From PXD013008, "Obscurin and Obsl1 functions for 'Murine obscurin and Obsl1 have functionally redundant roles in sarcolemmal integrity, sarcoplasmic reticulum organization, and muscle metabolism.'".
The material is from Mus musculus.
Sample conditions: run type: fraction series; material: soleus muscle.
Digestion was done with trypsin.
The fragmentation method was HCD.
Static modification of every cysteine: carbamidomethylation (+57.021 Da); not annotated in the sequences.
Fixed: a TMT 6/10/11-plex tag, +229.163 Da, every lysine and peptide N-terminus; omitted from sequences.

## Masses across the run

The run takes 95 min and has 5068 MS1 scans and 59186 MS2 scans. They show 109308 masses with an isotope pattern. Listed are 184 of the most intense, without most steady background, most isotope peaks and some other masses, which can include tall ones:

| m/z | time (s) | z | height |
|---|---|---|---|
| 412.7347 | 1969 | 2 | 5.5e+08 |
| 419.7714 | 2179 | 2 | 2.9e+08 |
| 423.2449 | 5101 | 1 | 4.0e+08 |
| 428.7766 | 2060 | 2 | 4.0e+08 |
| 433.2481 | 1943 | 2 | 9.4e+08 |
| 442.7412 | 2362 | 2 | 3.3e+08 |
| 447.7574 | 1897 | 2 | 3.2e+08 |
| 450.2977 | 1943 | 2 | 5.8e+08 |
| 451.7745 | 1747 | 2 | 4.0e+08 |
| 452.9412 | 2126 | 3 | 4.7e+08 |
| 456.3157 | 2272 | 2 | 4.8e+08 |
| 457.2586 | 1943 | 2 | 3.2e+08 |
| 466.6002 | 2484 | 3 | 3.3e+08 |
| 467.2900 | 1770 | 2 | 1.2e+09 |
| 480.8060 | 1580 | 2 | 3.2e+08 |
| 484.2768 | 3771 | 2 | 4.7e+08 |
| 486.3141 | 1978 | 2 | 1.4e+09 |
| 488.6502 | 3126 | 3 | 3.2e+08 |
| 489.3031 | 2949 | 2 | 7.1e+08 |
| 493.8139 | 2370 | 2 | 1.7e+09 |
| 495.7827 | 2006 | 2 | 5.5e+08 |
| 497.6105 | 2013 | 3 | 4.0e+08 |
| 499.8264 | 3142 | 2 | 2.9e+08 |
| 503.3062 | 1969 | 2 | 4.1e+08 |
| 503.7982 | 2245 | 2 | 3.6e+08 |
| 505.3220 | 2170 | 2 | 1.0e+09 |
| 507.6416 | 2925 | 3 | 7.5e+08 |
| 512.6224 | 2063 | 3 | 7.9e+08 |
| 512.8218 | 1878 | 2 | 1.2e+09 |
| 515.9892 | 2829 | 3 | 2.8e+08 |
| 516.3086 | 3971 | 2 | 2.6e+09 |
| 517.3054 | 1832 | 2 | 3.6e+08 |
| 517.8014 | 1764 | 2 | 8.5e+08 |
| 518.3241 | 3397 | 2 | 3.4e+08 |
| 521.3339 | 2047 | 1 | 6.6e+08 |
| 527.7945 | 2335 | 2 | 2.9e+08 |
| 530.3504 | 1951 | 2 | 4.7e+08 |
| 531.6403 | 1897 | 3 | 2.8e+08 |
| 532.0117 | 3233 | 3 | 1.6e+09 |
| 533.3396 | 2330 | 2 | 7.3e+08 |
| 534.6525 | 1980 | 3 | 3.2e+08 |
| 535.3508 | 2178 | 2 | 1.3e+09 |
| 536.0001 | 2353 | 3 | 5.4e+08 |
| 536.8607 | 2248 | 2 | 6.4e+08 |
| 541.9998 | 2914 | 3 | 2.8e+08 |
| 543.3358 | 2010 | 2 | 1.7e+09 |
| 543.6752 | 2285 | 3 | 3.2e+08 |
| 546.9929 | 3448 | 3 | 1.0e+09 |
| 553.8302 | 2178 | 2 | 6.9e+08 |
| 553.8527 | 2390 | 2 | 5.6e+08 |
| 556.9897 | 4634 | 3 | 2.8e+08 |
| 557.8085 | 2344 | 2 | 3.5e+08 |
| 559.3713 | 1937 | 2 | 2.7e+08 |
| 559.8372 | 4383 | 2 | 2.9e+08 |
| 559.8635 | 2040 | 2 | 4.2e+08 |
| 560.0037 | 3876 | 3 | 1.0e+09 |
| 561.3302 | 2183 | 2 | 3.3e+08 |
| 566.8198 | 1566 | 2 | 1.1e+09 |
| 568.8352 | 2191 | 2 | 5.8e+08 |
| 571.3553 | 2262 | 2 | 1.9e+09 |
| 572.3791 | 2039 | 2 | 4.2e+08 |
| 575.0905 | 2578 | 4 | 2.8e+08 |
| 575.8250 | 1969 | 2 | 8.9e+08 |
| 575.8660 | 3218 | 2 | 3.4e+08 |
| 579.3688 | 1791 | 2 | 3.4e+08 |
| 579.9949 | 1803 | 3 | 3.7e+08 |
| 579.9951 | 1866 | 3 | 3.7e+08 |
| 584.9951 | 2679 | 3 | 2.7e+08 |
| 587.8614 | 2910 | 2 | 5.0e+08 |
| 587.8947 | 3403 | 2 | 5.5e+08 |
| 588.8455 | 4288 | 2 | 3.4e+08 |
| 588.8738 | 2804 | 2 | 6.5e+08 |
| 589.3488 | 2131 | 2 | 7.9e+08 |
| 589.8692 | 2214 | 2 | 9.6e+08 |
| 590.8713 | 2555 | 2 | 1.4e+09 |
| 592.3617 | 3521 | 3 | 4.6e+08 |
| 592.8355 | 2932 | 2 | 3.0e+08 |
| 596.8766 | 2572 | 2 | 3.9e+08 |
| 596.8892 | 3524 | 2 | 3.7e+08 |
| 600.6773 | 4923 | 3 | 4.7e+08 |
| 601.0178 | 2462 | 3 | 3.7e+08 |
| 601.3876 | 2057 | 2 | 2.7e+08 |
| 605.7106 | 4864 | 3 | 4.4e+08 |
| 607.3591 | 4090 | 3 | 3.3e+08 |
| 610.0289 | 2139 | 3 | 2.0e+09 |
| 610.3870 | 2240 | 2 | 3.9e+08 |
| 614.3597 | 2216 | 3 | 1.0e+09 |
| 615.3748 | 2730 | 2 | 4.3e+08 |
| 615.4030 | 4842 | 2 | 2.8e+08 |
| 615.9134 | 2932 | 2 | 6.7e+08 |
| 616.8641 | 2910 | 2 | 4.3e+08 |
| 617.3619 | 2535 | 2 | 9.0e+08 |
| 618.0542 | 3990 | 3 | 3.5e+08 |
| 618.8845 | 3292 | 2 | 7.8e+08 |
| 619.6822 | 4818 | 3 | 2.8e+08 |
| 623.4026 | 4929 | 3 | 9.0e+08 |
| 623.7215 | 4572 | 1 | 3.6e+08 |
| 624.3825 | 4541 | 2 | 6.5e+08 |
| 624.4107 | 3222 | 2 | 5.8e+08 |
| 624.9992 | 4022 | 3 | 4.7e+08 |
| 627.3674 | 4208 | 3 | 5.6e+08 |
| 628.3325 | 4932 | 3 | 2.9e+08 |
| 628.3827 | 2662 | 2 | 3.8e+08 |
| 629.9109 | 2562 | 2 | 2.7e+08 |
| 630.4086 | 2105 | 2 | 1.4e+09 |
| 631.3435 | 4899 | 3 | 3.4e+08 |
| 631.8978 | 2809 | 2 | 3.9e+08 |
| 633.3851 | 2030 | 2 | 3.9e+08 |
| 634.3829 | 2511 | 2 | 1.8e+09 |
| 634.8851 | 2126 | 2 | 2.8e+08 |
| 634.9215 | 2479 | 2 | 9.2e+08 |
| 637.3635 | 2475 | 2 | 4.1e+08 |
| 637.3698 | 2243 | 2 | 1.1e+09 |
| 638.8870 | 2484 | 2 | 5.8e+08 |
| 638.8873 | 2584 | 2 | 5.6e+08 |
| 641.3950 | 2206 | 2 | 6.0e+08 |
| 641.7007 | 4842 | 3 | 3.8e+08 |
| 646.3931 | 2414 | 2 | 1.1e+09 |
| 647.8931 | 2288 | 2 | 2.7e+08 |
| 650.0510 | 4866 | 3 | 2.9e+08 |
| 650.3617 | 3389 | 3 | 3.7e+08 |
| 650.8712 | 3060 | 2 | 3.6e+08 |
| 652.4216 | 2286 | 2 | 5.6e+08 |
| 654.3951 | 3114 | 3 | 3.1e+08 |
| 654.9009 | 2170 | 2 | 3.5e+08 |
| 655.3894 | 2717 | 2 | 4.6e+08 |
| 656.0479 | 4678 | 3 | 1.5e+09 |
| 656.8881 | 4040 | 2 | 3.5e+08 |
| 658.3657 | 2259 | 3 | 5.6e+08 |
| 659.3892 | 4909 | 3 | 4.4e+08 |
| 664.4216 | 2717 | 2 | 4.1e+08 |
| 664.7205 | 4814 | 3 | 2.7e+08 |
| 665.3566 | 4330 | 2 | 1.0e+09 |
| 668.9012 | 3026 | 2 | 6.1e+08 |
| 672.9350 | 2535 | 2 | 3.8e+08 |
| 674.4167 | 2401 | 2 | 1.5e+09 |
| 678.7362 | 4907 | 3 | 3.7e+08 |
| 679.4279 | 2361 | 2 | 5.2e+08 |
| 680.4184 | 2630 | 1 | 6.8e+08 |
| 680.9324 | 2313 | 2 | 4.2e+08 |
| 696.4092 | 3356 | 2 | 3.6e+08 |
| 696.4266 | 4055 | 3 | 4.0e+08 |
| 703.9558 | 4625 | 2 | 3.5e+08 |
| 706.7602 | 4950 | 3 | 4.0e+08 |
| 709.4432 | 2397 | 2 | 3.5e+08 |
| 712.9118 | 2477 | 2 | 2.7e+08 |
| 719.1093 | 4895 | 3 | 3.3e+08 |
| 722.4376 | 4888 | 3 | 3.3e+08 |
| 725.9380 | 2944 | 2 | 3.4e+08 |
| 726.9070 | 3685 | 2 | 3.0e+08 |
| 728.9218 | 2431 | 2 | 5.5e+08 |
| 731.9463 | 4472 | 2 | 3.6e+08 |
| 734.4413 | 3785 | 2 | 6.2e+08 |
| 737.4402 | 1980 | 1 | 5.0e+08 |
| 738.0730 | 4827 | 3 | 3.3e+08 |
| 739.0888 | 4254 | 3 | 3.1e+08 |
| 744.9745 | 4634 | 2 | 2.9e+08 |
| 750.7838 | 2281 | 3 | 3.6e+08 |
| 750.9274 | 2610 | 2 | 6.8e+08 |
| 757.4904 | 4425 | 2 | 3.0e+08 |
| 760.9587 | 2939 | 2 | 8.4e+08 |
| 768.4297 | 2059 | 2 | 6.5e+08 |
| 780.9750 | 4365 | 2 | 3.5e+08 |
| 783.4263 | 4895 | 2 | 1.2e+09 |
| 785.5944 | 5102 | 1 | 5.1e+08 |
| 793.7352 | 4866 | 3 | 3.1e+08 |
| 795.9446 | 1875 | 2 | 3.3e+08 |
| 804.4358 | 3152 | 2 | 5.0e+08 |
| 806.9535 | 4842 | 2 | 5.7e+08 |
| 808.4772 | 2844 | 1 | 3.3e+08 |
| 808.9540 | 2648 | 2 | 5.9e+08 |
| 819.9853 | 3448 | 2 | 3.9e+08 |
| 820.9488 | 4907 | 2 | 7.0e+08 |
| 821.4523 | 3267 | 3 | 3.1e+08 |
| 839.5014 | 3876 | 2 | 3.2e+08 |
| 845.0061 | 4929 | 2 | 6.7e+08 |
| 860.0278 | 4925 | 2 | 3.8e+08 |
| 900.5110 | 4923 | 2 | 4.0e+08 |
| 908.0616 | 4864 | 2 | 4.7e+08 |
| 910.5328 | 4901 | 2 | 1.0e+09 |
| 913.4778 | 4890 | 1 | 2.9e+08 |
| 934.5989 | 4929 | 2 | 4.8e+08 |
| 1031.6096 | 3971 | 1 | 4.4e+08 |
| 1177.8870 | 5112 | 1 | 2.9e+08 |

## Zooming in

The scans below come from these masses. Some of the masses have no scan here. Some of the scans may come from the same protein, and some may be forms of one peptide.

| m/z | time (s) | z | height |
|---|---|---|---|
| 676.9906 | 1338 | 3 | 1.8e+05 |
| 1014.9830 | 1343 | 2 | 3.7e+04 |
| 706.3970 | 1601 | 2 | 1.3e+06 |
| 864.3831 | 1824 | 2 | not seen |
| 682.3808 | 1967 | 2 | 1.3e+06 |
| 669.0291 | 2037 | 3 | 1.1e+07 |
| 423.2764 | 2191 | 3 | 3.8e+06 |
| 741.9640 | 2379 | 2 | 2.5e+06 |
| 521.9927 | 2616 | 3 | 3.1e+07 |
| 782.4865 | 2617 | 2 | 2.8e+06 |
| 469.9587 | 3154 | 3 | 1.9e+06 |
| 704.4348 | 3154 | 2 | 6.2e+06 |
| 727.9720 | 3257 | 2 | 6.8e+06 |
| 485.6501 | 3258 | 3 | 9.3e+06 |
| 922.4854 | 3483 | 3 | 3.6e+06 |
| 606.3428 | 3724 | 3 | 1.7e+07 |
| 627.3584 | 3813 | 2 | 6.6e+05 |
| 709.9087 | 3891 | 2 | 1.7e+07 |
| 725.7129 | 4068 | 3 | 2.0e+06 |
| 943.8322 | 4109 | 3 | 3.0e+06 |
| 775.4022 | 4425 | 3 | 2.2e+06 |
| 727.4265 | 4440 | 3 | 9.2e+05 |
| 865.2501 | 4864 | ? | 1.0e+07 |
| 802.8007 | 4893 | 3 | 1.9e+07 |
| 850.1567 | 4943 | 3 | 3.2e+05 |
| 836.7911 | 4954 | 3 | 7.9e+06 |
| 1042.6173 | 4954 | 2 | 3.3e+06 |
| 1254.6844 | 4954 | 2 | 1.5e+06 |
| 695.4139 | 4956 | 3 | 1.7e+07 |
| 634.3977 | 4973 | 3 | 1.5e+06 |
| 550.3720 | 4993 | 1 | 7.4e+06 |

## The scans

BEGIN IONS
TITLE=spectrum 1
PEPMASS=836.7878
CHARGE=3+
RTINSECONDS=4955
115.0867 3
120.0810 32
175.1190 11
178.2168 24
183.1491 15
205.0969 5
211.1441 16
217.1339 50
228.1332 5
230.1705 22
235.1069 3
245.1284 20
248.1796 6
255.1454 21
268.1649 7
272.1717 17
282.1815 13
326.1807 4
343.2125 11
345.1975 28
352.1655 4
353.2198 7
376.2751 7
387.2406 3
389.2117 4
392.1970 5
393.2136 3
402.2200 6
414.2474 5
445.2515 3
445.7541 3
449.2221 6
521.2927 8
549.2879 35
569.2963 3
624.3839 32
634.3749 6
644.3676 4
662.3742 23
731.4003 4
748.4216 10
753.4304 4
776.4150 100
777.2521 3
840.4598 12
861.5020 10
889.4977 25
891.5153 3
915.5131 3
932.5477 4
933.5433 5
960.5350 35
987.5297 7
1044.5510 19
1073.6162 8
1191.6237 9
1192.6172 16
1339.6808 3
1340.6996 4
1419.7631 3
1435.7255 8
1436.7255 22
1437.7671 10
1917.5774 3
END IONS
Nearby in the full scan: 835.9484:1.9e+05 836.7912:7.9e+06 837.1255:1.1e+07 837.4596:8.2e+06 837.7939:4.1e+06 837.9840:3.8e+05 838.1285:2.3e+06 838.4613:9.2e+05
Identified fragments:
- y1 +R, 175.12
- y2 +P, 272.17
- y3 +A, 343.21
- y4 +A, 414.25
- y6 +PL, 624.38
- y7 +E, 753.43
- y8 +S, 840.46
- y9 +F, 987.53
- y10 +G, 1044.55
- y11 +F, 1191.62
- y13 +PF, 1435.73
- b1 +N(deam), 345.20
- b2 +G, 402.22
- b3 +F, 549.29
- b4 +L, 662.37
- b5 +N, 776.42
- b6 +L, 889.50
- b7 +A, 960.54
- b8 +L, 1073.62
- y2-17, 255.15
- y3-17, 326.18
- b4-18, 644.37
- a3, 521.29
- a4, 634.37
- a5, 748.42
- a6, 861.50
- a7, 932.55
- int LP-28, 183.15
- int GF, 205.10
- int LP, 211.14
- int PF-28, 217.13
- int LN, 228.13
- int FS, 235.11
- int PF, 245.13
- int ALP, 282.18
- int FFG, 352.17
- int PLAA, 353.22
- int PFF, 392.20
- int PFFG, 449.22
- immonium F, 120.08
- cleaved tag, 230.17
- a7 isotope, 933.54
Interpretation: N(deam)GFLNLALPFFGFSEPLAAPR - 0.99
Protein: Ubiquitin-like modifier-activating enzyme 1 (Uba1, Q02053)

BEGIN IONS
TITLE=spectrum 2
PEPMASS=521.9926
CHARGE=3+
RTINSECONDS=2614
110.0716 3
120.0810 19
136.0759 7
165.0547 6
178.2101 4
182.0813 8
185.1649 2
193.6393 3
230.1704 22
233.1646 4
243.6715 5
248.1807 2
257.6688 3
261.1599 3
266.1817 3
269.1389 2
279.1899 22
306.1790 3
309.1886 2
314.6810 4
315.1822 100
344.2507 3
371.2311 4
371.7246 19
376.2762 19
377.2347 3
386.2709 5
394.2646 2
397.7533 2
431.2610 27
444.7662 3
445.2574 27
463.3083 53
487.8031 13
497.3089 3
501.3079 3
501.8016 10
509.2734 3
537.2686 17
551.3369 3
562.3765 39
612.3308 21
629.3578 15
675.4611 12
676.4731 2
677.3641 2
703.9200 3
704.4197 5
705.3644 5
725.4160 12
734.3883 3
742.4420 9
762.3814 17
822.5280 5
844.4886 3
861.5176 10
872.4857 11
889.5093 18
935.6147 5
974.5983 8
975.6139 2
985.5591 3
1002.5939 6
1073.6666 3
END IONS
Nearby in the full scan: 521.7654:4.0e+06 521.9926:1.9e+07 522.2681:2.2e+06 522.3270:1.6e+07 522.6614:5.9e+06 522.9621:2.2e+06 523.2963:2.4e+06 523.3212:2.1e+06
Identified fragments:
- y1 +K, 376.28
- y2 +S, 463.31
- y3 +V, 562.38
- y4 +I, 675.46
- y5 +F, 822.53
- y6 +L, 935.61
- b1 +R, 386.27
- b1^2+, 193.64
- b2^2+ +Q, 257.67
- b3 +D, 629.36
- b3^2+, 315.18
- b4 +L, 742.44
- b4^2+, 371.72
- b5 +F, 889.51
- b5^2+, 445.26
- b6 +I, 1002.59
- b6^2+, 501.80
- b7^2+ +V, 551.34
- b2-17, 497.31
- b3-17, 612.33
- b3-18^2+, 306.18
- b4-17, 725.42
- b5-17, 872.49
- b6-17, 985.56
- a5, 861.52
- a6, 974.60
- int LF-28, 233.16
- int LF, 261.16
- immonium F, 120.08
- cleaved tag, 230.17
Interpretation: RQDLFIVSK - 0.99
Protein: Aldo-keto reductase family 1 member B1 (Akr1b1, P45376)

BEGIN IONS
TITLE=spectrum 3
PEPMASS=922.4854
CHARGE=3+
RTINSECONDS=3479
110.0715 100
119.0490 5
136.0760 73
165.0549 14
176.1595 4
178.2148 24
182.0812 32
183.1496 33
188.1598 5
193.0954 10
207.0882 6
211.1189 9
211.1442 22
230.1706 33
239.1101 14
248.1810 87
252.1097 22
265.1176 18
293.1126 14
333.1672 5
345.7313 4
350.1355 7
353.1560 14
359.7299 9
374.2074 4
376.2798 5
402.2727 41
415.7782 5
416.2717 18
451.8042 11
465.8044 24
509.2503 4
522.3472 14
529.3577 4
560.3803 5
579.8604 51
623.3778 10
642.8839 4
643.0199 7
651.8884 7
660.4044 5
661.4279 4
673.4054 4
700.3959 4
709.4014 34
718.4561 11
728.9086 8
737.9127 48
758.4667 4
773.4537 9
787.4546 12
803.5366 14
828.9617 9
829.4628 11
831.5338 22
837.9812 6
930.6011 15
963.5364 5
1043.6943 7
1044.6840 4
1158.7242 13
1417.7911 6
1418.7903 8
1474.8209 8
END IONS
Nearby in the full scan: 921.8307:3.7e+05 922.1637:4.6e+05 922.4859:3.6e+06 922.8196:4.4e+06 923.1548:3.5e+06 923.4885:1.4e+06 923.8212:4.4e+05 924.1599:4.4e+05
Identified fragments: none made
Interpretation: unidentified

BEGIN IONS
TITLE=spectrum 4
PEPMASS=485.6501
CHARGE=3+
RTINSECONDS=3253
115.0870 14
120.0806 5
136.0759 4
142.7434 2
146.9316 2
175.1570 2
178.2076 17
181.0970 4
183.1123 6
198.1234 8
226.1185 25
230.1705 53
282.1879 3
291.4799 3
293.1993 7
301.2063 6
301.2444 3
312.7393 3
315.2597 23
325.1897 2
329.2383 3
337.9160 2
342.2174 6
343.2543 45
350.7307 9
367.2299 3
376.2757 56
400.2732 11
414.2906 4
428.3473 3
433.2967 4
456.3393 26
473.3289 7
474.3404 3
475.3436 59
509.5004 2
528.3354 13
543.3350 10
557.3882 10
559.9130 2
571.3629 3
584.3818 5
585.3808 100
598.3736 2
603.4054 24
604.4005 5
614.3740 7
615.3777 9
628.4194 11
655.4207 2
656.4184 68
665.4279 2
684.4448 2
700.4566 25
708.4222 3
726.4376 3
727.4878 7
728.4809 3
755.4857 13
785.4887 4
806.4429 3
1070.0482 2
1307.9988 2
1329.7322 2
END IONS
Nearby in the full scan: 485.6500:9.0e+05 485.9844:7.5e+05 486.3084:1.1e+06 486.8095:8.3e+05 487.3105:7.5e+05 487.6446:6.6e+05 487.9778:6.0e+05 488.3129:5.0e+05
Identified fragments:
- y1 +K, 376.28
- y2 +V, 475.34
- y3 +Q, 603.41
- y4 +P, 700.46
- y4^2+, 350.73
- b1 +I, 343.25
- b2 +L, 456.34
- b3 +E, 585.38
- b4 +A, 656.42
- b5 +V, 755.49
- y4-17^2+, 342.22
- a1, 315.26
- a2, 428.35
- a3, 557.39
- a4, 628.42
- a5, 727.49
- int PQ-28, 198.12
- int PQ, 226.12
- int VPQ, 325.19
- cleaved tag, 230.17
Interpretation: ILEAVPQVK - 0.99
Protein: GMP reductase 1 (Gmpr, Q9DCZ1)

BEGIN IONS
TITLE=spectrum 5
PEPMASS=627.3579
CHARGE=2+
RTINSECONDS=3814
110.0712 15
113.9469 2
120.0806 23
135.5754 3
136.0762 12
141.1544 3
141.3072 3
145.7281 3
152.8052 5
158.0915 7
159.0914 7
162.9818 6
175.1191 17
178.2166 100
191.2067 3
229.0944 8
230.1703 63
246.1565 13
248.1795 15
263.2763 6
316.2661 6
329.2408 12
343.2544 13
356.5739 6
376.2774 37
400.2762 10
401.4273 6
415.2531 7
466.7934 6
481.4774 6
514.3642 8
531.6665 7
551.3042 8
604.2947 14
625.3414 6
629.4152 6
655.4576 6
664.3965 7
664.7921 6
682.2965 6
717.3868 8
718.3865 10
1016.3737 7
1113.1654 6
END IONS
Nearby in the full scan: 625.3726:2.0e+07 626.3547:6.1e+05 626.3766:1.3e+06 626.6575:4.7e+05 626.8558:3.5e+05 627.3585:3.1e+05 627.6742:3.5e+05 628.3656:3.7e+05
Identified fragments: none made
Interpretation: unidentified

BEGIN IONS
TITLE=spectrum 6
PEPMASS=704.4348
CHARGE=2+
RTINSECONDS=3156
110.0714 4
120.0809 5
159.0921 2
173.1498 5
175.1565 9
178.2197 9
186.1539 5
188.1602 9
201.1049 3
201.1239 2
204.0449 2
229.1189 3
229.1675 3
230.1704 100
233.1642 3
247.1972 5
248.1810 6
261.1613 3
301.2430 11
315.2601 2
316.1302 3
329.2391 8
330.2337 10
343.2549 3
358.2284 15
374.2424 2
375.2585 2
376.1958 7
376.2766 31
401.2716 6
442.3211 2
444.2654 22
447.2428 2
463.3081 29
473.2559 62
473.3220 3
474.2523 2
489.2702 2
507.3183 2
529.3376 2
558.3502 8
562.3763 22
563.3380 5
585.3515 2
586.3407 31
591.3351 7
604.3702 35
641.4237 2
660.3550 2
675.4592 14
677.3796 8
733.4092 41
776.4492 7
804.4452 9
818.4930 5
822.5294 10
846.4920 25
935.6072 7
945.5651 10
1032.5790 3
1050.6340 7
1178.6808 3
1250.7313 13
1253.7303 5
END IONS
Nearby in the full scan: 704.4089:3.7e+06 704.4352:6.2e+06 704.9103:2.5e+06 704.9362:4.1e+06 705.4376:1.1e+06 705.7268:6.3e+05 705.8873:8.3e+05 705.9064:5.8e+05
Against scan 2, the neutral mass is about 156.10 Da lighter. Recurring here: that scan's y1, y2, y3, y4, y5 and y6. Shifted by that mass: scan 2's b3 to 473.26 (b2 here), b4 to 586.34 (b3 here), b5 to 733.41 (b4 here), b6 to 846.49 (b5 here).
Identified fragments:
- y1 +K, 376.28
- y2 +S, 463.31
- y3 +V, 562.38
- y4 +I, 675.46
- y5 +F, 822.53
- y6 +L, 935.61
- y7 +D, 1050.63
- b1 +Q, 358.23
- b2 +D, 473.26
- b3 +L, 586.34
- b4 +F, 733.41
- b5 +I, 846.49
- b6 +V, 945.57
- a1, 330.23
- a3, 558.35
- a5, 818.49
- int DL-28, 201.12
- int DL, 229.12
- int LF-28, 233.16
- int LF, 261.16
- int LFI, 374.24
- int DLFI, 489.27
- immonium F, 120.08
- cleaved tag, 230.17
Interpretation: QDLFIVSK - 0.99
Protein: Aldo-keto reductase family 1 member B1 (Akr1b1, P45376)

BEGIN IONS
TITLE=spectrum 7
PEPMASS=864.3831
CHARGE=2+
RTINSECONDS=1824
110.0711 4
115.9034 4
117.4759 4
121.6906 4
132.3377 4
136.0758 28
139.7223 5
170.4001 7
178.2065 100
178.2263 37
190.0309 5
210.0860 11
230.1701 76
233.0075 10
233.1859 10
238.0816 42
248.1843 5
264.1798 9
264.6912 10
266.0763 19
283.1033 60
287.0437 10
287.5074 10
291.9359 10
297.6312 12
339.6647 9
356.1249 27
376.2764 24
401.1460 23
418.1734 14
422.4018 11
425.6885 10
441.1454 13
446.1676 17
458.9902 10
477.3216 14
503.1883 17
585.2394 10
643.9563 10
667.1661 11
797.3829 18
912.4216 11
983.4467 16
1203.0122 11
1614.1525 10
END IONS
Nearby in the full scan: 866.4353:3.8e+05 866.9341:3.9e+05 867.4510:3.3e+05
Identified fragments: none made
Interpretation: unidentified

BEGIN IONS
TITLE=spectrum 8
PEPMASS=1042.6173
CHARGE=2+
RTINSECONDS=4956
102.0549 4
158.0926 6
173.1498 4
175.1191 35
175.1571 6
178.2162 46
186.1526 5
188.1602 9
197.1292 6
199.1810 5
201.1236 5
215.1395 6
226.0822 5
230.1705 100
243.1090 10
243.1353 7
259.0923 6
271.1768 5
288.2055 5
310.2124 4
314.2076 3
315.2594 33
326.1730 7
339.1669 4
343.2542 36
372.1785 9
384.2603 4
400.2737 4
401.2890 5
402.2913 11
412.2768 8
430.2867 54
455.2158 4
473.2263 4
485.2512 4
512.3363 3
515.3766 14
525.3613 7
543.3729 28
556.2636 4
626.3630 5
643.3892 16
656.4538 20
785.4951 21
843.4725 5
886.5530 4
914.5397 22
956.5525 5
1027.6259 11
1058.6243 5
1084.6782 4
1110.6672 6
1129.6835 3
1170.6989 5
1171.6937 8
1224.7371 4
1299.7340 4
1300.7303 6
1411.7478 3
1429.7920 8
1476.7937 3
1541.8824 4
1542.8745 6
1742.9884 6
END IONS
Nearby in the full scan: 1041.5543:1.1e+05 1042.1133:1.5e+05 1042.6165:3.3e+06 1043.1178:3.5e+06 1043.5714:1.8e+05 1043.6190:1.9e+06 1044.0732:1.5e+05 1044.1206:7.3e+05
Identified fragments:
- y1 +R, 175.12
- y2 +L, 288.21
- y3 +L, 401.29
- y5 +NQ, 643.39
- y7 +AE, 843.47
- y8 +L, 956.55
- y10 +LT, 1170.70
- y11 +E, 1299.73
- y13 +LE, 1541.88
- b1 +L, 343.25
- b2 +S, 430.29
- b3 +L, 543.37
- b4 +L, 656.45
- b5 +E, 785.50
- b6 +E, 914.54
- b7 +L, 1027.63
- y1-17, 158.09
- y2-17, 271.18
- y3-17, 384.26
- y5-17, 626.36
- y12-17, 1411.75
- b2-18, 412.28
- b3-18, 525.36
- b8-18, 1110.67
- a1, 315.26
- a2, 402.29
- a3, 515.38
- int LT-18, 197.13
- int SL, 201.12
- int LT, 215.14
- int NQ, 243.11
- int LE, 243.14
- int EE, 259.09
- int SLL, 314.21
- int LEE, 372.18
- int EELT, 473.23
- immonium E, 102.05
- cleaved tag, 230.17
- y13 isotope, 1542.87
Interpretation: LSLLEELTLAENQLLR - 0.99
Protein: Mimecan (Ogn, Q62000)

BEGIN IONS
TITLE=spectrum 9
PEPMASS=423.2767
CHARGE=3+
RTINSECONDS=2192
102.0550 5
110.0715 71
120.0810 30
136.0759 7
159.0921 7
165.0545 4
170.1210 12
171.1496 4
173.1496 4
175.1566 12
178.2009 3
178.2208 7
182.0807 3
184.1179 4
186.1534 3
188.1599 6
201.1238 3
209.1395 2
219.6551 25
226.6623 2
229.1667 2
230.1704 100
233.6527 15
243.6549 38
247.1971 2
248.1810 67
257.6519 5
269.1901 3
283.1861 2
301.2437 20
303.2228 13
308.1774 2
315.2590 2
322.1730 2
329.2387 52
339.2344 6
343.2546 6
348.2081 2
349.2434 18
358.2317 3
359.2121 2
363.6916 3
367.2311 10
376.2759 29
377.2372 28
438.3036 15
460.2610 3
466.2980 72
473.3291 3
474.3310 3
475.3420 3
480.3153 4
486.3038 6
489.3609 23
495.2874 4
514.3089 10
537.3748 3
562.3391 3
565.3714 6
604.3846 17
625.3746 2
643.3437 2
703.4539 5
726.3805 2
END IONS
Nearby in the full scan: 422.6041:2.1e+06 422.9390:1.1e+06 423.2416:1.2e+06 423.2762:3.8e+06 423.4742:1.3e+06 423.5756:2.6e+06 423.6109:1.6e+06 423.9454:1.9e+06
Identified fragments:
- y1 +K, 376.28
- y2 +L, 489.36
- y3 +D, 604.38
- y4 +V, 703.45
- b1 +V, 329.24
- b2 +H, 466.30
- b2^2+, 233.65
- b3 +V, 565.37
- b3^2+, 283.19
- a1, 301.24
- a2, 438.30
- a3, 537.37
- immonium H, 110.07
- cleaved tag, 230.17
Interpretation: VHVVDLK - 0.99
Protein: Ubiquitin carboxyl-terminal hydrolase 47 (Usp47, Q8BY87)

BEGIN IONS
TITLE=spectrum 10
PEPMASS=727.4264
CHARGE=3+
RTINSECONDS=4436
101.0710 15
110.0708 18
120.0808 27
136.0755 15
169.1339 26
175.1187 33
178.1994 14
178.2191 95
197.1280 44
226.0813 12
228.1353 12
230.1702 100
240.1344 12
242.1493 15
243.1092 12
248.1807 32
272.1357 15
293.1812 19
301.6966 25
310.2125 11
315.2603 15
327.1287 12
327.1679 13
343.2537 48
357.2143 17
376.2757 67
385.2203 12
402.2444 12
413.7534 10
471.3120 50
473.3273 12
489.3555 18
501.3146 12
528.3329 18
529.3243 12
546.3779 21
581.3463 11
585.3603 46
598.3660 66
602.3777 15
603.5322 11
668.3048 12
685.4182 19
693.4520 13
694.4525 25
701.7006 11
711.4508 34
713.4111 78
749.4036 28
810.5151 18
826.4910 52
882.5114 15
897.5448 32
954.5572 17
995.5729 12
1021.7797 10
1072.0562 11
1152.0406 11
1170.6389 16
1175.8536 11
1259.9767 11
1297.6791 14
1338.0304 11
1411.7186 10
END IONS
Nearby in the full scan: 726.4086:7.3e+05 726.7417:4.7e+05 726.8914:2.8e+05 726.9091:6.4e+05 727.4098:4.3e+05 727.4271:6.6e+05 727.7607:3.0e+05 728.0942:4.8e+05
Identified fragments:
- y1 +R, 175.12
- y3 +IN, 402.24
- y4 +V, 501.31
- y5 +P, 598.37
- y6 +I, 711.45
- y7 +V, 810.52
- y8 +S, 897.54
- b1 +L, 343.25
- b2 +Q, 471.31
- b3 +N, 585.36
- b4 +Q, 713.41
- b5 +L, 826.49
- b6 +Q, 954.56
- b8 +TD, 1170.64
- y2-17, 272.14
- y3-17, 385.22
- y5-17, 581.35
- a1, 315.26
- a4, 685.42
- int VIP, 310.21
- immonium Q, 101.07
- cleaved tag, 230.17
Interpretation: LQNQLQTDLSVIPVINR - 0.99
Protein: Aminopeptidase N (Anpep, P97449)

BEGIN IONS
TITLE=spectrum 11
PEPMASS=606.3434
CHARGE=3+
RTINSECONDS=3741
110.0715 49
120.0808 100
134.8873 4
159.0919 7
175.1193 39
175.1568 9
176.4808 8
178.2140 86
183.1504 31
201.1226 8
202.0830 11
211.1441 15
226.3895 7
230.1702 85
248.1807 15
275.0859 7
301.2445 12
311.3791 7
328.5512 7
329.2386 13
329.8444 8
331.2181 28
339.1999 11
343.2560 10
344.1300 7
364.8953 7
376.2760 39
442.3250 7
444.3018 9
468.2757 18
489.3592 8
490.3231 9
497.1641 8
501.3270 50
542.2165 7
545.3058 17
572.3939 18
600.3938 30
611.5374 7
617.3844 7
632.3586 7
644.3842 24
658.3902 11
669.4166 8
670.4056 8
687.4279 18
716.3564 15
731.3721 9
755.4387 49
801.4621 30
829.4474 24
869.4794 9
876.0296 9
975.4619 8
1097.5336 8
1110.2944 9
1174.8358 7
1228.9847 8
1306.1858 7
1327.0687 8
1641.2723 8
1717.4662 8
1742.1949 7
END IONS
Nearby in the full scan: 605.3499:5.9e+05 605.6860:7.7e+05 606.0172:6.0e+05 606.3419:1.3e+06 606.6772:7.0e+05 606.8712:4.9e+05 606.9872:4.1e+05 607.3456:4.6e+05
Identified fragments:
- y1 +R, 175.12
- y4 +QIE, 545.31
- y5 +L, 658.39
- y6 +P, 755.44
- y7 +N, 869.48
- b1 +T, 331.22
- b2 +I, 444.30
- b3 +G, 501.33
- b4 +V, 600.39
- b5 +S, 687.43
- b6 +N, 801.46
- b5-18, 669.42
- a4, 572.39
- immonium F, 120.08
- cleaved tag, 230.17
Interpretation: TIGVSNFNPLQIER - 0.99
Protein: Aldo-keto reductase family 1 member B1 (Akr1b1, P45376)

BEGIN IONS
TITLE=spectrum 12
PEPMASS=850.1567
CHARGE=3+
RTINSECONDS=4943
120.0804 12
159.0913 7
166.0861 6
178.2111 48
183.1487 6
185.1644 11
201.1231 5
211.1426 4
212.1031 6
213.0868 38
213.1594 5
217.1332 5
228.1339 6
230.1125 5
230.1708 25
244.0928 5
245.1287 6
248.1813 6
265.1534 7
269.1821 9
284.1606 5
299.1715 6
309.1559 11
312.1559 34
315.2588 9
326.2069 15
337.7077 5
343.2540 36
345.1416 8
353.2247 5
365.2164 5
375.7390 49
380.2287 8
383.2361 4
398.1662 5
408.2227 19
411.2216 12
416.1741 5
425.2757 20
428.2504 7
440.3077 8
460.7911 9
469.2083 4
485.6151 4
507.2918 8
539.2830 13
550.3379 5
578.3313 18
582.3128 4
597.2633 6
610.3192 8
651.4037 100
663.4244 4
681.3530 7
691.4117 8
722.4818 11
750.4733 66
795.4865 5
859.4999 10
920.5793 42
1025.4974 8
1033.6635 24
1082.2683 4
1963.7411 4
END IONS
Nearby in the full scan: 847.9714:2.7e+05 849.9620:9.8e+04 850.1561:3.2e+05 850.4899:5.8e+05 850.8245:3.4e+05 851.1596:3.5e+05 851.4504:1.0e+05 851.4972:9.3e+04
Identified fragments:
- y1 +F, 166.09
- y2 +V, 265.15
- b1 +L, 343.25
- b2 +P, 440.31
- b4 +PN, 651.40
- b5 +V, 750.47
- b7 +VA, 920.58
- b8 +I, 1033.66
- a1, 315.26
- a5, 722.48
- int ATG-18, 212.10
- int ATG, 230.11
- int GAD, 244.09
- int VQA, 299.17
- int PPN, 309.16
- int PDV, 312.16
- int TGAD, 345.14
- int PPNV, 408.22
- int PDVV, 411.22
- int PPNVV, 507.29
- int PDVVQ, 539.28
- int PPNVVA, 578.33
- int PDVVQA, 610.32
- immonium F, 120.08
- cleaved tag, 230.17
Interpretation: LPPNVVAIPDVVQAATGADILVF - 0.90
Protein: Glycerol-3-phosphate dehydrogenase [NAD(+)], cytoplasmic (Gpd1, P13707)

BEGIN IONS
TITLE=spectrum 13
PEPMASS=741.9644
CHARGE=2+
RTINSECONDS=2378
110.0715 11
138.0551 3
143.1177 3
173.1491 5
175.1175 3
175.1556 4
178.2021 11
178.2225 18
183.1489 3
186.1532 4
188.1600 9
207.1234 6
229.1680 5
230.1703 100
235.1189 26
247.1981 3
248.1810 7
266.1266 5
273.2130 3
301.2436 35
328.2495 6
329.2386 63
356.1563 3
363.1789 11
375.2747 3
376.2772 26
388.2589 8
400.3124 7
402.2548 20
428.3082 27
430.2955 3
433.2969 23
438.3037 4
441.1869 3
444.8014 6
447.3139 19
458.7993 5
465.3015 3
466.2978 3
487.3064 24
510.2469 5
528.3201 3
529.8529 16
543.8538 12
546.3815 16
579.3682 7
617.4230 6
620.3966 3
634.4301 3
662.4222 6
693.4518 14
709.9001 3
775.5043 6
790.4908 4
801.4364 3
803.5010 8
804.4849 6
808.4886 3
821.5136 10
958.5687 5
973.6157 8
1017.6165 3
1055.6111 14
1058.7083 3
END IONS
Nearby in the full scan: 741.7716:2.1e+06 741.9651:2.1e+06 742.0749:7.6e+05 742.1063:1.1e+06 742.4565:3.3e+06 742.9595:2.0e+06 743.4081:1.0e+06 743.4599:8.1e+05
Identified fragments:
- y1 +K, 376.28
- y2 +G, 433.30
- y3 +I, 546.38
- y4 +F, 693.45
- y5 +Q, 821.51
- y6 +H, 958.57
- y7 +P, 1055.61
- y7^2+, 528.32
- b1 +V, 329.24
- b2 +V, 428.31
- b4 +PH, 662.42
- b5 +Q, 790.49
- y5-17, 804.48
- a1, 301.24
- a2, 400.31
- a4, 634.43
- int PHQ, 363.18
- int PHQF, 510.25
- immonium H, 110.07
- cleaved tag, 230.17
Interpretation: VVPHQFIGK - 0.99
Protein: Glycerol-3-phosphate dehydrogenase [NAD(+)], cytoplasmic (Gpd1, P13707)

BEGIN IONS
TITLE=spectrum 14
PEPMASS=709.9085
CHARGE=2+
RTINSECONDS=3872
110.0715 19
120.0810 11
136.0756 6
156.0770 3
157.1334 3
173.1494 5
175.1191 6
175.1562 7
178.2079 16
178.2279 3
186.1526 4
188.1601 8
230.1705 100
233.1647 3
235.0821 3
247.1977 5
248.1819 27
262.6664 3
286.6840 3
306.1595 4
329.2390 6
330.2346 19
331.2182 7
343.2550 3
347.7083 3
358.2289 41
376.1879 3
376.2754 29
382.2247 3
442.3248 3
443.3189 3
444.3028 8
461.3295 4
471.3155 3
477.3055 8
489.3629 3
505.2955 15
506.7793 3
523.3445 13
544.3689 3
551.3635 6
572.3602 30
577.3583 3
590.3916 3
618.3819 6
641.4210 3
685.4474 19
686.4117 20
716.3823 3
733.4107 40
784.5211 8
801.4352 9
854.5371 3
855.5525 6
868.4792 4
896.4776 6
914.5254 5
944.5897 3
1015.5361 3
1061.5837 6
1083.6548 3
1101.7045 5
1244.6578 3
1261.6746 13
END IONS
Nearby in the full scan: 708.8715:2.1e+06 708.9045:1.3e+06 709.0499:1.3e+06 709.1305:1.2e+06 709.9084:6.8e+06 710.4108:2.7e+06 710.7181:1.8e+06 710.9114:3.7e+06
Identified fragments:
- y1 +K, 376.28
- y2 +F, 523.34
- y3 +Y, 686.41
- y4 +D, 801.44
- y5 +L, 914.53
- y6 +F, 1061.58
- b1 +Q, 358.23
- b2 +F, 505.30
- b3 +L, 618.38
- b4 +D, 733.41
- b5 +Y, 896.48
- b4-17, 716.38
- a1, 330.23
- a2, 477.31
- a3, 590.39
- a5, 868.48
- int FLD, 376.19
- immonium F, 120.08
- immonium Y, 136.08
- cleaved tag, 230.17
Interpretation: QFLDYFK - 0.99
Protein: Ubiquitin-like modifier-activating enzyme 1 (Uba1, Q02053) (or a close relative)

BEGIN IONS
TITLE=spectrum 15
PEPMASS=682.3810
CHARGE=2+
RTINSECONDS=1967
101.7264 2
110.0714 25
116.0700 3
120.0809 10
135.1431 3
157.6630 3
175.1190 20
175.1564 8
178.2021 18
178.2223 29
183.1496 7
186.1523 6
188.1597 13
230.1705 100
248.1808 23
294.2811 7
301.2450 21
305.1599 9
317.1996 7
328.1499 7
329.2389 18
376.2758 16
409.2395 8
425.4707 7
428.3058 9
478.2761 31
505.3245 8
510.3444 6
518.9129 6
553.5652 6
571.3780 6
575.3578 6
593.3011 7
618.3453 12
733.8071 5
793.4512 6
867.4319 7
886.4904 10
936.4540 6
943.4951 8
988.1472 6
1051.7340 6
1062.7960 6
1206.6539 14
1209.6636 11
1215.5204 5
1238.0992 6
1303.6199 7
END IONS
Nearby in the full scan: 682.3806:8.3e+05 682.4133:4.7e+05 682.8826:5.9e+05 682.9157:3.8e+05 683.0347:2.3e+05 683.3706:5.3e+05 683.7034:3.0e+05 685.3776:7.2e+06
Identified fragments:
- y1 +R, 175.12
- y4 +GVF, 478.28
- y5 +D, 593.30
- y8 +TNQ, 936.45
- b1 +V, 329.24
- b2 +V, 428.31
- b6, 886.49
- b7 +G, 943.50
- y2-17, 305.16
- a1, 301.25
- immonium F, 120.08
- cleaved tag, 230.17
Interpretation: VVTNQDGVFR - 0.99
Protein: Phosphatidylinositol-3-phosphatase SAC1 (Sacm1l, Q9EP69)

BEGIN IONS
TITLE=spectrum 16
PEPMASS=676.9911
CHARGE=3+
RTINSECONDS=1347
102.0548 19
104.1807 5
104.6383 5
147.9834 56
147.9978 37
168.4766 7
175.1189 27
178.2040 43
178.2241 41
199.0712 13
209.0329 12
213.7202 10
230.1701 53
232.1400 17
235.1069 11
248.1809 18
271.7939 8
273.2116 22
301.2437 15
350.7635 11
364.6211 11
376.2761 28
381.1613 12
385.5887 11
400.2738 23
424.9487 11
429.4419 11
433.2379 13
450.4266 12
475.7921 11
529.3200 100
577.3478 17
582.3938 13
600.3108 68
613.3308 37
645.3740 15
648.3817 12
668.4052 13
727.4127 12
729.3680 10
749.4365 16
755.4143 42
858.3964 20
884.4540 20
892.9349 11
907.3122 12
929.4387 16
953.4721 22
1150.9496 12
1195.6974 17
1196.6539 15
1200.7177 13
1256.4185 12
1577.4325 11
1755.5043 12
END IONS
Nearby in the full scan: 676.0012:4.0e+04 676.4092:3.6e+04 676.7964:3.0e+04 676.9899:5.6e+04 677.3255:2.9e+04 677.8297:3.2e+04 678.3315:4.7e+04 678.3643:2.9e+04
Identified fragments:
- y1 +R, 175.12
- y2 +G, 232.14
- y6, 600.31
- y8 +EE, 858.40
- y9 +A, 929.44
- b2 +VA, 400.27
- b3 +E, 529.32
- b5 +PE, 755.41
- b6 +E, 884.45
- b7-18, 953.47
- a1, 301.24
- immonium E, 102.05
- cleaved tag, 230.17
Interpretation: VAEPEESEAEEPAAEGR - 0.99
Protein: Matrix-remodeling-associated protein 7 (Mxra7, Q9CZH7)

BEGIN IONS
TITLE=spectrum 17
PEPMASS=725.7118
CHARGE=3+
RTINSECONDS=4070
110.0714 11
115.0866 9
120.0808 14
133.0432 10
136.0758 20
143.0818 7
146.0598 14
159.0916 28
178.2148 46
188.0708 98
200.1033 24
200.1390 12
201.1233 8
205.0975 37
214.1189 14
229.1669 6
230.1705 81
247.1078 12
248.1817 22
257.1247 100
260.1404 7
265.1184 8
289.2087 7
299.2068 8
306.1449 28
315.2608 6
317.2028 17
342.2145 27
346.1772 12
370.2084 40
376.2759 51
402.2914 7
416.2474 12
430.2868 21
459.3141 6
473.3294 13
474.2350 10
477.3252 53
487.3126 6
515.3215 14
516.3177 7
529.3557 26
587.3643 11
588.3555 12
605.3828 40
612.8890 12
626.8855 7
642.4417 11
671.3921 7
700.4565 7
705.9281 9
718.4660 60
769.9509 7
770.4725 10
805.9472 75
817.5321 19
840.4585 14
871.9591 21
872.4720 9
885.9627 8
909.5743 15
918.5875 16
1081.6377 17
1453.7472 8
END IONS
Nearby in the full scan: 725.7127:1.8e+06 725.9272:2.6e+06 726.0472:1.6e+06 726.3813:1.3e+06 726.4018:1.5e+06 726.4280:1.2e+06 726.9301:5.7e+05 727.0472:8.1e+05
Identified fragments:
- y1 +W, 205.10
- y2 +T, 306.14
- b1 +S, 317.20
- b2 +L, 430.29
- b3 +V, 529.36
- b4 +L, 642.44
- b9^2+, 626.89
- b12^2+ +WGD, 805.95
- b13^2+ +C, 885.96
- b6-17, 909.57
- a1, 289.21
- a2, 402.29
- immonium C(cam), 133.04
- immonium W, 159.09
- cleaved tag, 230.17
Interpretation: SLVLQRPQTWGDCVTW - 0.99
Protein: Ubiquitin-like modifier-activating enzyme 1 (Uba1, Q02053)

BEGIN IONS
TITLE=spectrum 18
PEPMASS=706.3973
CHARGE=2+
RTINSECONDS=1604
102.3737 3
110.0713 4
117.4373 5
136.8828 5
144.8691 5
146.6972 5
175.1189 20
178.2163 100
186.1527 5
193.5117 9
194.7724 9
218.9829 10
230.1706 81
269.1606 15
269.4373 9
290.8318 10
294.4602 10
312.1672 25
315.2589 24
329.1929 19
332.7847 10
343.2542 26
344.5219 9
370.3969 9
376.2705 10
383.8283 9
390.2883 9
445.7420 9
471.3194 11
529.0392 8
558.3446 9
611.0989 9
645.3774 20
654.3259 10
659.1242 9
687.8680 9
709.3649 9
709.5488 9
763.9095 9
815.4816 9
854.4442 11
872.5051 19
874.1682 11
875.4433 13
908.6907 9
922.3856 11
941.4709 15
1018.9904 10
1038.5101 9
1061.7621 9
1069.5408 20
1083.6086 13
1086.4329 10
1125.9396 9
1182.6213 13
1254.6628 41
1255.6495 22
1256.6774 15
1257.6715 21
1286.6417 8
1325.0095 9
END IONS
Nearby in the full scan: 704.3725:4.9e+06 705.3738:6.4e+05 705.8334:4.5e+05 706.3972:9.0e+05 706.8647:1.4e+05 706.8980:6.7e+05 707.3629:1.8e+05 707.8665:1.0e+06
Identified fragments:
- y1 +R, 175.12
- y3 +PG, 329.19
- y7, 654.33
- y9 +SI, 854.44
- y10 +S, 941.47
- y11 +Q, 1069.54
- b1 +I, 343.25
- b3 +QS, 558.34
- b4 +S, 645.38
- b6 +IG, 815.48
- b7 +G, 872.51
- b9 +PN, 1083.61
- y3-17, 312.17
- a1, 315.26
- cleaved tag, 230.17
Interpretation: IQSSIGGPNPGR - 0.99
Protein: NHL repeat-containing protein 2 (Nhlrc2, Q8BZW8)

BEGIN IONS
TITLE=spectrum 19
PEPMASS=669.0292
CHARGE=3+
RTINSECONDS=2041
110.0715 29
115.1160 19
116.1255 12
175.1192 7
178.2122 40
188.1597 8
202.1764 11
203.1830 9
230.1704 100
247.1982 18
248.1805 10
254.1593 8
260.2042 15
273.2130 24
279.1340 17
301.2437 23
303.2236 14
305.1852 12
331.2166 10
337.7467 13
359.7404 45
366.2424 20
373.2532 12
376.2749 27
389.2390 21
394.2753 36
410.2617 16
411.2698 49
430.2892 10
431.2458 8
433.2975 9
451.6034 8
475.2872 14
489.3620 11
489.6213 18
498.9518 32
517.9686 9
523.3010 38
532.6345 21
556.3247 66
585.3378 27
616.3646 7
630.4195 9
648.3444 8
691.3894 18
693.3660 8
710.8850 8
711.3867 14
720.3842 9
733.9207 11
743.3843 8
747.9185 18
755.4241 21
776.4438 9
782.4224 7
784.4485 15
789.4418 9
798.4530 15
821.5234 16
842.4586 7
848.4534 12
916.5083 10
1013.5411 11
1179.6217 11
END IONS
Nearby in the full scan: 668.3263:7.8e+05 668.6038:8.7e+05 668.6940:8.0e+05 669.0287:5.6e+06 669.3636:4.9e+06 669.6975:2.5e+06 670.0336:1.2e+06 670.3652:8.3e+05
Identified fragments: none made
Interpretation: not identified

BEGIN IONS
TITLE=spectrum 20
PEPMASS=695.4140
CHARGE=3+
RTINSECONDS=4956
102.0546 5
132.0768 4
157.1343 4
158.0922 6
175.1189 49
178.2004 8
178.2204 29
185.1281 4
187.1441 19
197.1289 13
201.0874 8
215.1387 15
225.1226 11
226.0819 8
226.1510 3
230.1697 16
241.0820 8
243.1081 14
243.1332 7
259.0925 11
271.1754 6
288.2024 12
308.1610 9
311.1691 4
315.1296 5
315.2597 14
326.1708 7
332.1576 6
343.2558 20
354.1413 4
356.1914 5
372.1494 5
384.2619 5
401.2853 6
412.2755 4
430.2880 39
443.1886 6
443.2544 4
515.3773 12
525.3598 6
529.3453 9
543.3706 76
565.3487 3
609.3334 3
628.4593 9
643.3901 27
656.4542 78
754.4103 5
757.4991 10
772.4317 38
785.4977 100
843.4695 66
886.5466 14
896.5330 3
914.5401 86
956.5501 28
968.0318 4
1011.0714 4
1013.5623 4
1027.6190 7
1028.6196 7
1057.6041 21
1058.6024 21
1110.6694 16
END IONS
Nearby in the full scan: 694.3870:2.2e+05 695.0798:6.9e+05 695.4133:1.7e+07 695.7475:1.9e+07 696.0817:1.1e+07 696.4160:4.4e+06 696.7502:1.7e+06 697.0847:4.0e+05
Same neutral mass as scan 8, at another charge and at about the same time. The peaks in common include scan 8's b6, b7, y1, y2, y3, y5, y7 and y8.
Identified fragments:
- y1 +R, 175.12
- y2 +L, 288.20
- y3 +L, 401.29
- y4 +Q, 529.35
- y5 +N, 643.39
- y6 +E, 772.43
- y7 +A, 843.47
- y8 +L, 956.55
- y9 +T, 1057.60
- b1 +L, 343.26
- b2 +S, 430.29
- b3 +L, 543.37
- b4 +L, 656.45
- b5 +E, 785.50
- b6 +E, 914.54
- b7 +L, 1027.62
- y1-17, 158.09
- y2-17, 271.18
- y3-17, 384.26
- b2-18, 412.28
- b3-18, 525.36
- b6-18, 896.53
- b8-18, 1110.67
- a1, 315.26
- a3, 515.38
- a4, 628.46
- a5, 757.50
- a6, 886.55
- int LA-28, 157.13
- int LA, 185.13
- int LT-28, 187.14
- int LT-18, 197.13
- int AE, 201.09
- int LT, 215.14
- int LE-18, 225.12
- int EE-18, 241.08
- int NQ, 243.11
- int LE, 243.13
- int EE, 259.09
- int AEN, 315.13
- int ENQ-18, 354.14
- int NQL, 356.19
- int ENQ, 372.15
- int AENQ, 443.19
- immonium E, 102.05
- cleaved tag, 230.17
- b7 isotope, 1028.62
- y9 isotope, 1058.60
Interpretation: LSLLEELTLAENQLLR - 0.99
Protein: Mimecan (Ogn, Q62000)

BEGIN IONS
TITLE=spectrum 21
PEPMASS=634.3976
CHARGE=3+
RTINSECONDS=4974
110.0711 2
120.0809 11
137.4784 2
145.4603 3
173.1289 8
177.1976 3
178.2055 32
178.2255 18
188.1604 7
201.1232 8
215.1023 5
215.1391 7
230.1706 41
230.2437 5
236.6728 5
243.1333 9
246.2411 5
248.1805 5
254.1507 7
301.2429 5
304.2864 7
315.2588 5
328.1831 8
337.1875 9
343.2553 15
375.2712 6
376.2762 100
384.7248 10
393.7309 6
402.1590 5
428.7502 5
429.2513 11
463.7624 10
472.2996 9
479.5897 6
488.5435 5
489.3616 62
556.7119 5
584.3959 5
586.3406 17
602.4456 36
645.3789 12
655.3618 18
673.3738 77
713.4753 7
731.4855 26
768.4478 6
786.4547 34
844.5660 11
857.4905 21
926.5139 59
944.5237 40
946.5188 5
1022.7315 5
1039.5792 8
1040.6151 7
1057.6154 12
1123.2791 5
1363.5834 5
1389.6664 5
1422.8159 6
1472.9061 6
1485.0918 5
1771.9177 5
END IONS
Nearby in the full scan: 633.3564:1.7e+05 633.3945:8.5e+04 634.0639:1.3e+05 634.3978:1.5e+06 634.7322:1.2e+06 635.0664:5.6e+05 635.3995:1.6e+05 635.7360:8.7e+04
Identified fragments:
- y1 +K, 376.28
- y2 +L, 489.36
- y3 +L, 602.45
- y4 +E, 731.49
- y5 +L, 844.57
- b1 +I, 343.26
- b2 +E, 472.30
- b3 +N, 586.34
- b4 +S, 673.37
- b5 +L, 786.45
- b6 +A, 857.49
- b7 +S, 944.52
- b8 +L, 1057.62
- y2-17^2+, 236.67
- y4-18, 713.48
- b4-18, 655.36
- b5-18, 768.45
- b7-18, 926.51
- a1, 315.26
- a4, 645.38
- int SL-28, 173.13
- int SL, 201.12
- int LE-28, 215.14
- int LE, 243.13
- cleaved tag, 230.17
Interpretation: IENSLASLLELLK - 0.99
Protein: N-alpha-acetyltransferase 25, NatB auxiliary subunit (Naa25, Q8BWZ3)

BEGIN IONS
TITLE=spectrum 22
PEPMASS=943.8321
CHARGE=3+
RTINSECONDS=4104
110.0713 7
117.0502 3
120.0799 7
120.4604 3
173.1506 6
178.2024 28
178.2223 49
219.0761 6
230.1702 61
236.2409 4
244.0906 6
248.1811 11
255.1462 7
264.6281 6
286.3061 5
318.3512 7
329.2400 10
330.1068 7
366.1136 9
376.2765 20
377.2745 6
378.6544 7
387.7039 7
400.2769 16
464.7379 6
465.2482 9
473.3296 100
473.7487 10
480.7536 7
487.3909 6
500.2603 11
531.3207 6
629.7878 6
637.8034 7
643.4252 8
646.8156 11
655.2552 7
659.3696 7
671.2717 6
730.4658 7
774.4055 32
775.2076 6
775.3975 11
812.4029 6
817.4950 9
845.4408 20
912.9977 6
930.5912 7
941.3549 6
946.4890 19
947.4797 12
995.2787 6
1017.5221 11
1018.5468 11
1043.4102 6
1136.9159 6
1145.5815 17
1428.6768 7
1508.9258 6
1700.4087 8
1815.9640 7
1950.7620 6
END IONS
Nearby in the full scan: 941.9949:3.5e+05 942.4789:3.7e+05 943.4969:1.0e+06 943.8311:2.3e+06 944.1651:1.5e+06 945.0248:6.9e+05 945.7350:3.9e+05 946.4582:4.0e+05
Identified fragments:
- y1 +K, 376.28
- y2 +P, 473.33
- b4, 774.41
- b4^2+, 387.70
- b7^2+ +PAG, 500.26
- cleaved tag, 230.17
Interpretation: MPRCPAGAM(ox)DEGPVDLRTRPK via the M+1 peak - 0.75
Protein: B-cell lymphoma 3 protein homolog (Bcl3, Q9Z2F6), if the peptide is right

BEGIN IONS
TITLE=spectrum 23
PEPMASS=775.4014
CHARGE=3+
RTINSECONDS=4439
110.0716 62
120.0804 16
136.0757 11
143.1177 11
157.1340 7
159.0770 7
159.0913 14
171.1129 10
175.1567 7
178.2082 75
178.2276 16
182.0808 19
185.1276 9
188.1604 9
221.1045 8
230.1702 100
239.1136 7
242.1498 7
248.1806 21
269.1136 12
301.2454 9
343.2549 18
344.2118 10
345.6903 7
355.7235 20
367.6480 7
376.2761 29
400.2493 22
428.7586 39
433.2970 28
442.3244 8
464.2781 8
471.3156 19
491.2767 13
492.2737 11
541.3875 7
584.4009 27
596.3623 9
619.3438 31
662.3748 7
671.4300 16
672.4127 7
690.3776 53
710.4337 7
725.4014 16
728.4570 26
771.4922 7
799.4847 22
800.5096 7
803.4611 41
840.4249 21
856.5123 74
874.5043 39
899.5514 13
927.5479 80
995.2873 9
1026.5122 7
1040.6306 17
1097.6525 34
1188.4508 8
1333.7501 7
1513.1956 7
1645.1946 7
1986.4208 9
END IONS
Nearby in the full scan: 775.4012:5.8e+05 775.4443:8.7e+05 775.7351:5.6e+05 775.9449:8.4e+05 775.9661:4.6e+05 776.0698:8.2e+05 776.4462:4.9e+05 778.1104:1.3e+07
Identified fragments:
- y1 +K, 376.28
- y2 +G, 433.30
- y3 +Y, 596.36
- y4 +E, 725.40
- y5 +D, 840.42
- y6 +W, 1026.51
- b1 +N, 344.21
- b2 +F, 491.28
- b3 +Q, 619.34
- b4 +A, 690.38
- b5 +L, 803.46
- b6 +A, 874.50
- immonium H, 110.07
- immonium F, 120.08
- immonium Y, 136.08
- immonium W, 159.09
- cleaved tag, 230.17
Interpretation: NFQALAHTWWDEYGK - 0.99
Protein: Ubiquinone biosynthesis O-methyltransferase, mitochondrial (Coq3, Q8BMS4)

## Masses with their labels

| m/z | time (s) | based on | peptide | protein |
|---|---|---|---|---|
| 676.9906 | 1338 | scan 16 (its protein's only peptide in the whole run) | VAEPEESEAEEPAAEGR | Mxra7 (rests on one peptide) |
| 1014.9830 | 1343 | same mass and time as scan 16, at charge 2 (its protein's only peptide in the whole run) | VAEPEESEAEEPAAEGR | Mxra7 (rests on one peptide) |
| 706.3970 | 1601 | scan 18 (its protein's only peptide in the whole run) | IQSSIGGPNPGR | Nhlrc2 (rests on one peptide) |
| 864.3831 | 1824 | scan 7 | not assigned | - |
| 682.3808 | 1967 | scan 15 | VVTNQDGVFR | Sacm1l |
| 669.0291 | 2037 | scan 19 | not assigned | - |
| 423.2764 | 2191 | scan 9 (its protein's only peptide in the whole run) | VHVVDLK | Usp47 (rests on one peptide) |
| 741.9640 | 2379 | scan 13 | VVPHQFIGK | Gpd1 |
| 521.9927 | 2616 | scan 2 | RQDLFIVSK | Akr1b1 |
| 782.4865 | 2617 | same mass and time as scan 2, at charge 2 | RQDLFIVSK | Akr1b1 |
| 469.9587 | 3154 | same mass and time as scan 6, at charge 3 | QDLFIVSK | Akr1b1 |
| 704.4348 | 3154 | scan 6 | QDLFIVSK | Akr1b1 |
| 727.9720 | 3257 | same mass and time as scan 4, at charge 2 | ILEAVPQVK | Gmpr |
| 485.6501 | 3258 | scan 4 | ILEAVPQVK | Gmpr |
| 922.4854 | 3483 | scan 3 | not assigned | - |
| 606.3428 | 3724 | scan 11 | TIGVSNFNPLQIER | Akr1b1 |
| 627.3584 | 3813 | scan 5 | not assigned | - |
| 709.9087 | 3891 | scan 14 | QFLDYFK | Uba1 (or a close relative) |
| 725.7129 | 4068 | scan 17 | SLVLQRPQTWGDCVTW | Uba1 |
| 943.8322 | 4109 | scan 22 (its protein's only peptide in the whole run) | MPRCPAGAM(ox)DEGPVDLRTRPK via the M+1 peak (uncertain) | Bcl3, if the peptide is right (rests on one peptide) |
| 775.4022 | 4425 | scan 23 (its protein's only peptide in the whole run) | NFQALAHTWWDEYGK | Coq3 (rests on one peptide) |
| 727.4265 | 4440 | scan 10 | LQNQLQTDLSVIPVINR | Anpep |
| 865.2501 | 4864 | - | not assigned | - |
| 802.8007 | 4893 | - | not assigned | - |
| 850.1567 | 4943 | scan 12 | LPPNVVAIPDVVQAATGADILVF | Gpd1 |
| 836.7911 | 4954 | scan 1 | N(deam)GFLNLALPFFGFSEPLAAPR | Uba1 |
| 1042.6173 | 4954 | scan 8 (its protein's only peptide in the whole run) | LSLLEELTLAENQLLR | Ogn (rests on one peptide) |
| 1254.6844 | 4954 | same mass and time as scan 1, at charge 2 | N(deam)GFLNLALPFFGFSEPLAAPR | Uba1 |
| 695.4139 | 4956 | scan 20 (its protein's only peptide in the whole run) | LSLLEELTLAENQLLR | Ogn (rests on one peptide) |
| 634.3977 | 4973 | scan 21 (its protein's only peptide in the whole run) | IENSLASLLELLK | Naa25 (rests on one peptide) |
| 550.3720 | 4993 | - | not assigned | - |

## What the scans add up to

- Scans 1, 14 and 17: 3 peptides of Ubiquitin-like modifier-activating enzyme 1 (Uba1, Q02053). These scans cover residues 694-709, 924-944 and 974-980 of its 1058 residues. 1 of the peptides could also come from a close relative.
- Scans 2, 6 and 11: 3 peptides of Aldo-keto reductase family 1 member B1 (Akr1b1, P45376). These scans cover residues 70-78 and 156-169 of its 316 residues.
- Scans 12 and 13: 2 peptides of Glycerol-3-phosphate dehydrogenase [NAD(+)], cytoplasmic (Gpd1, P13707). These scans cover residues 69-100 of its 349 residues.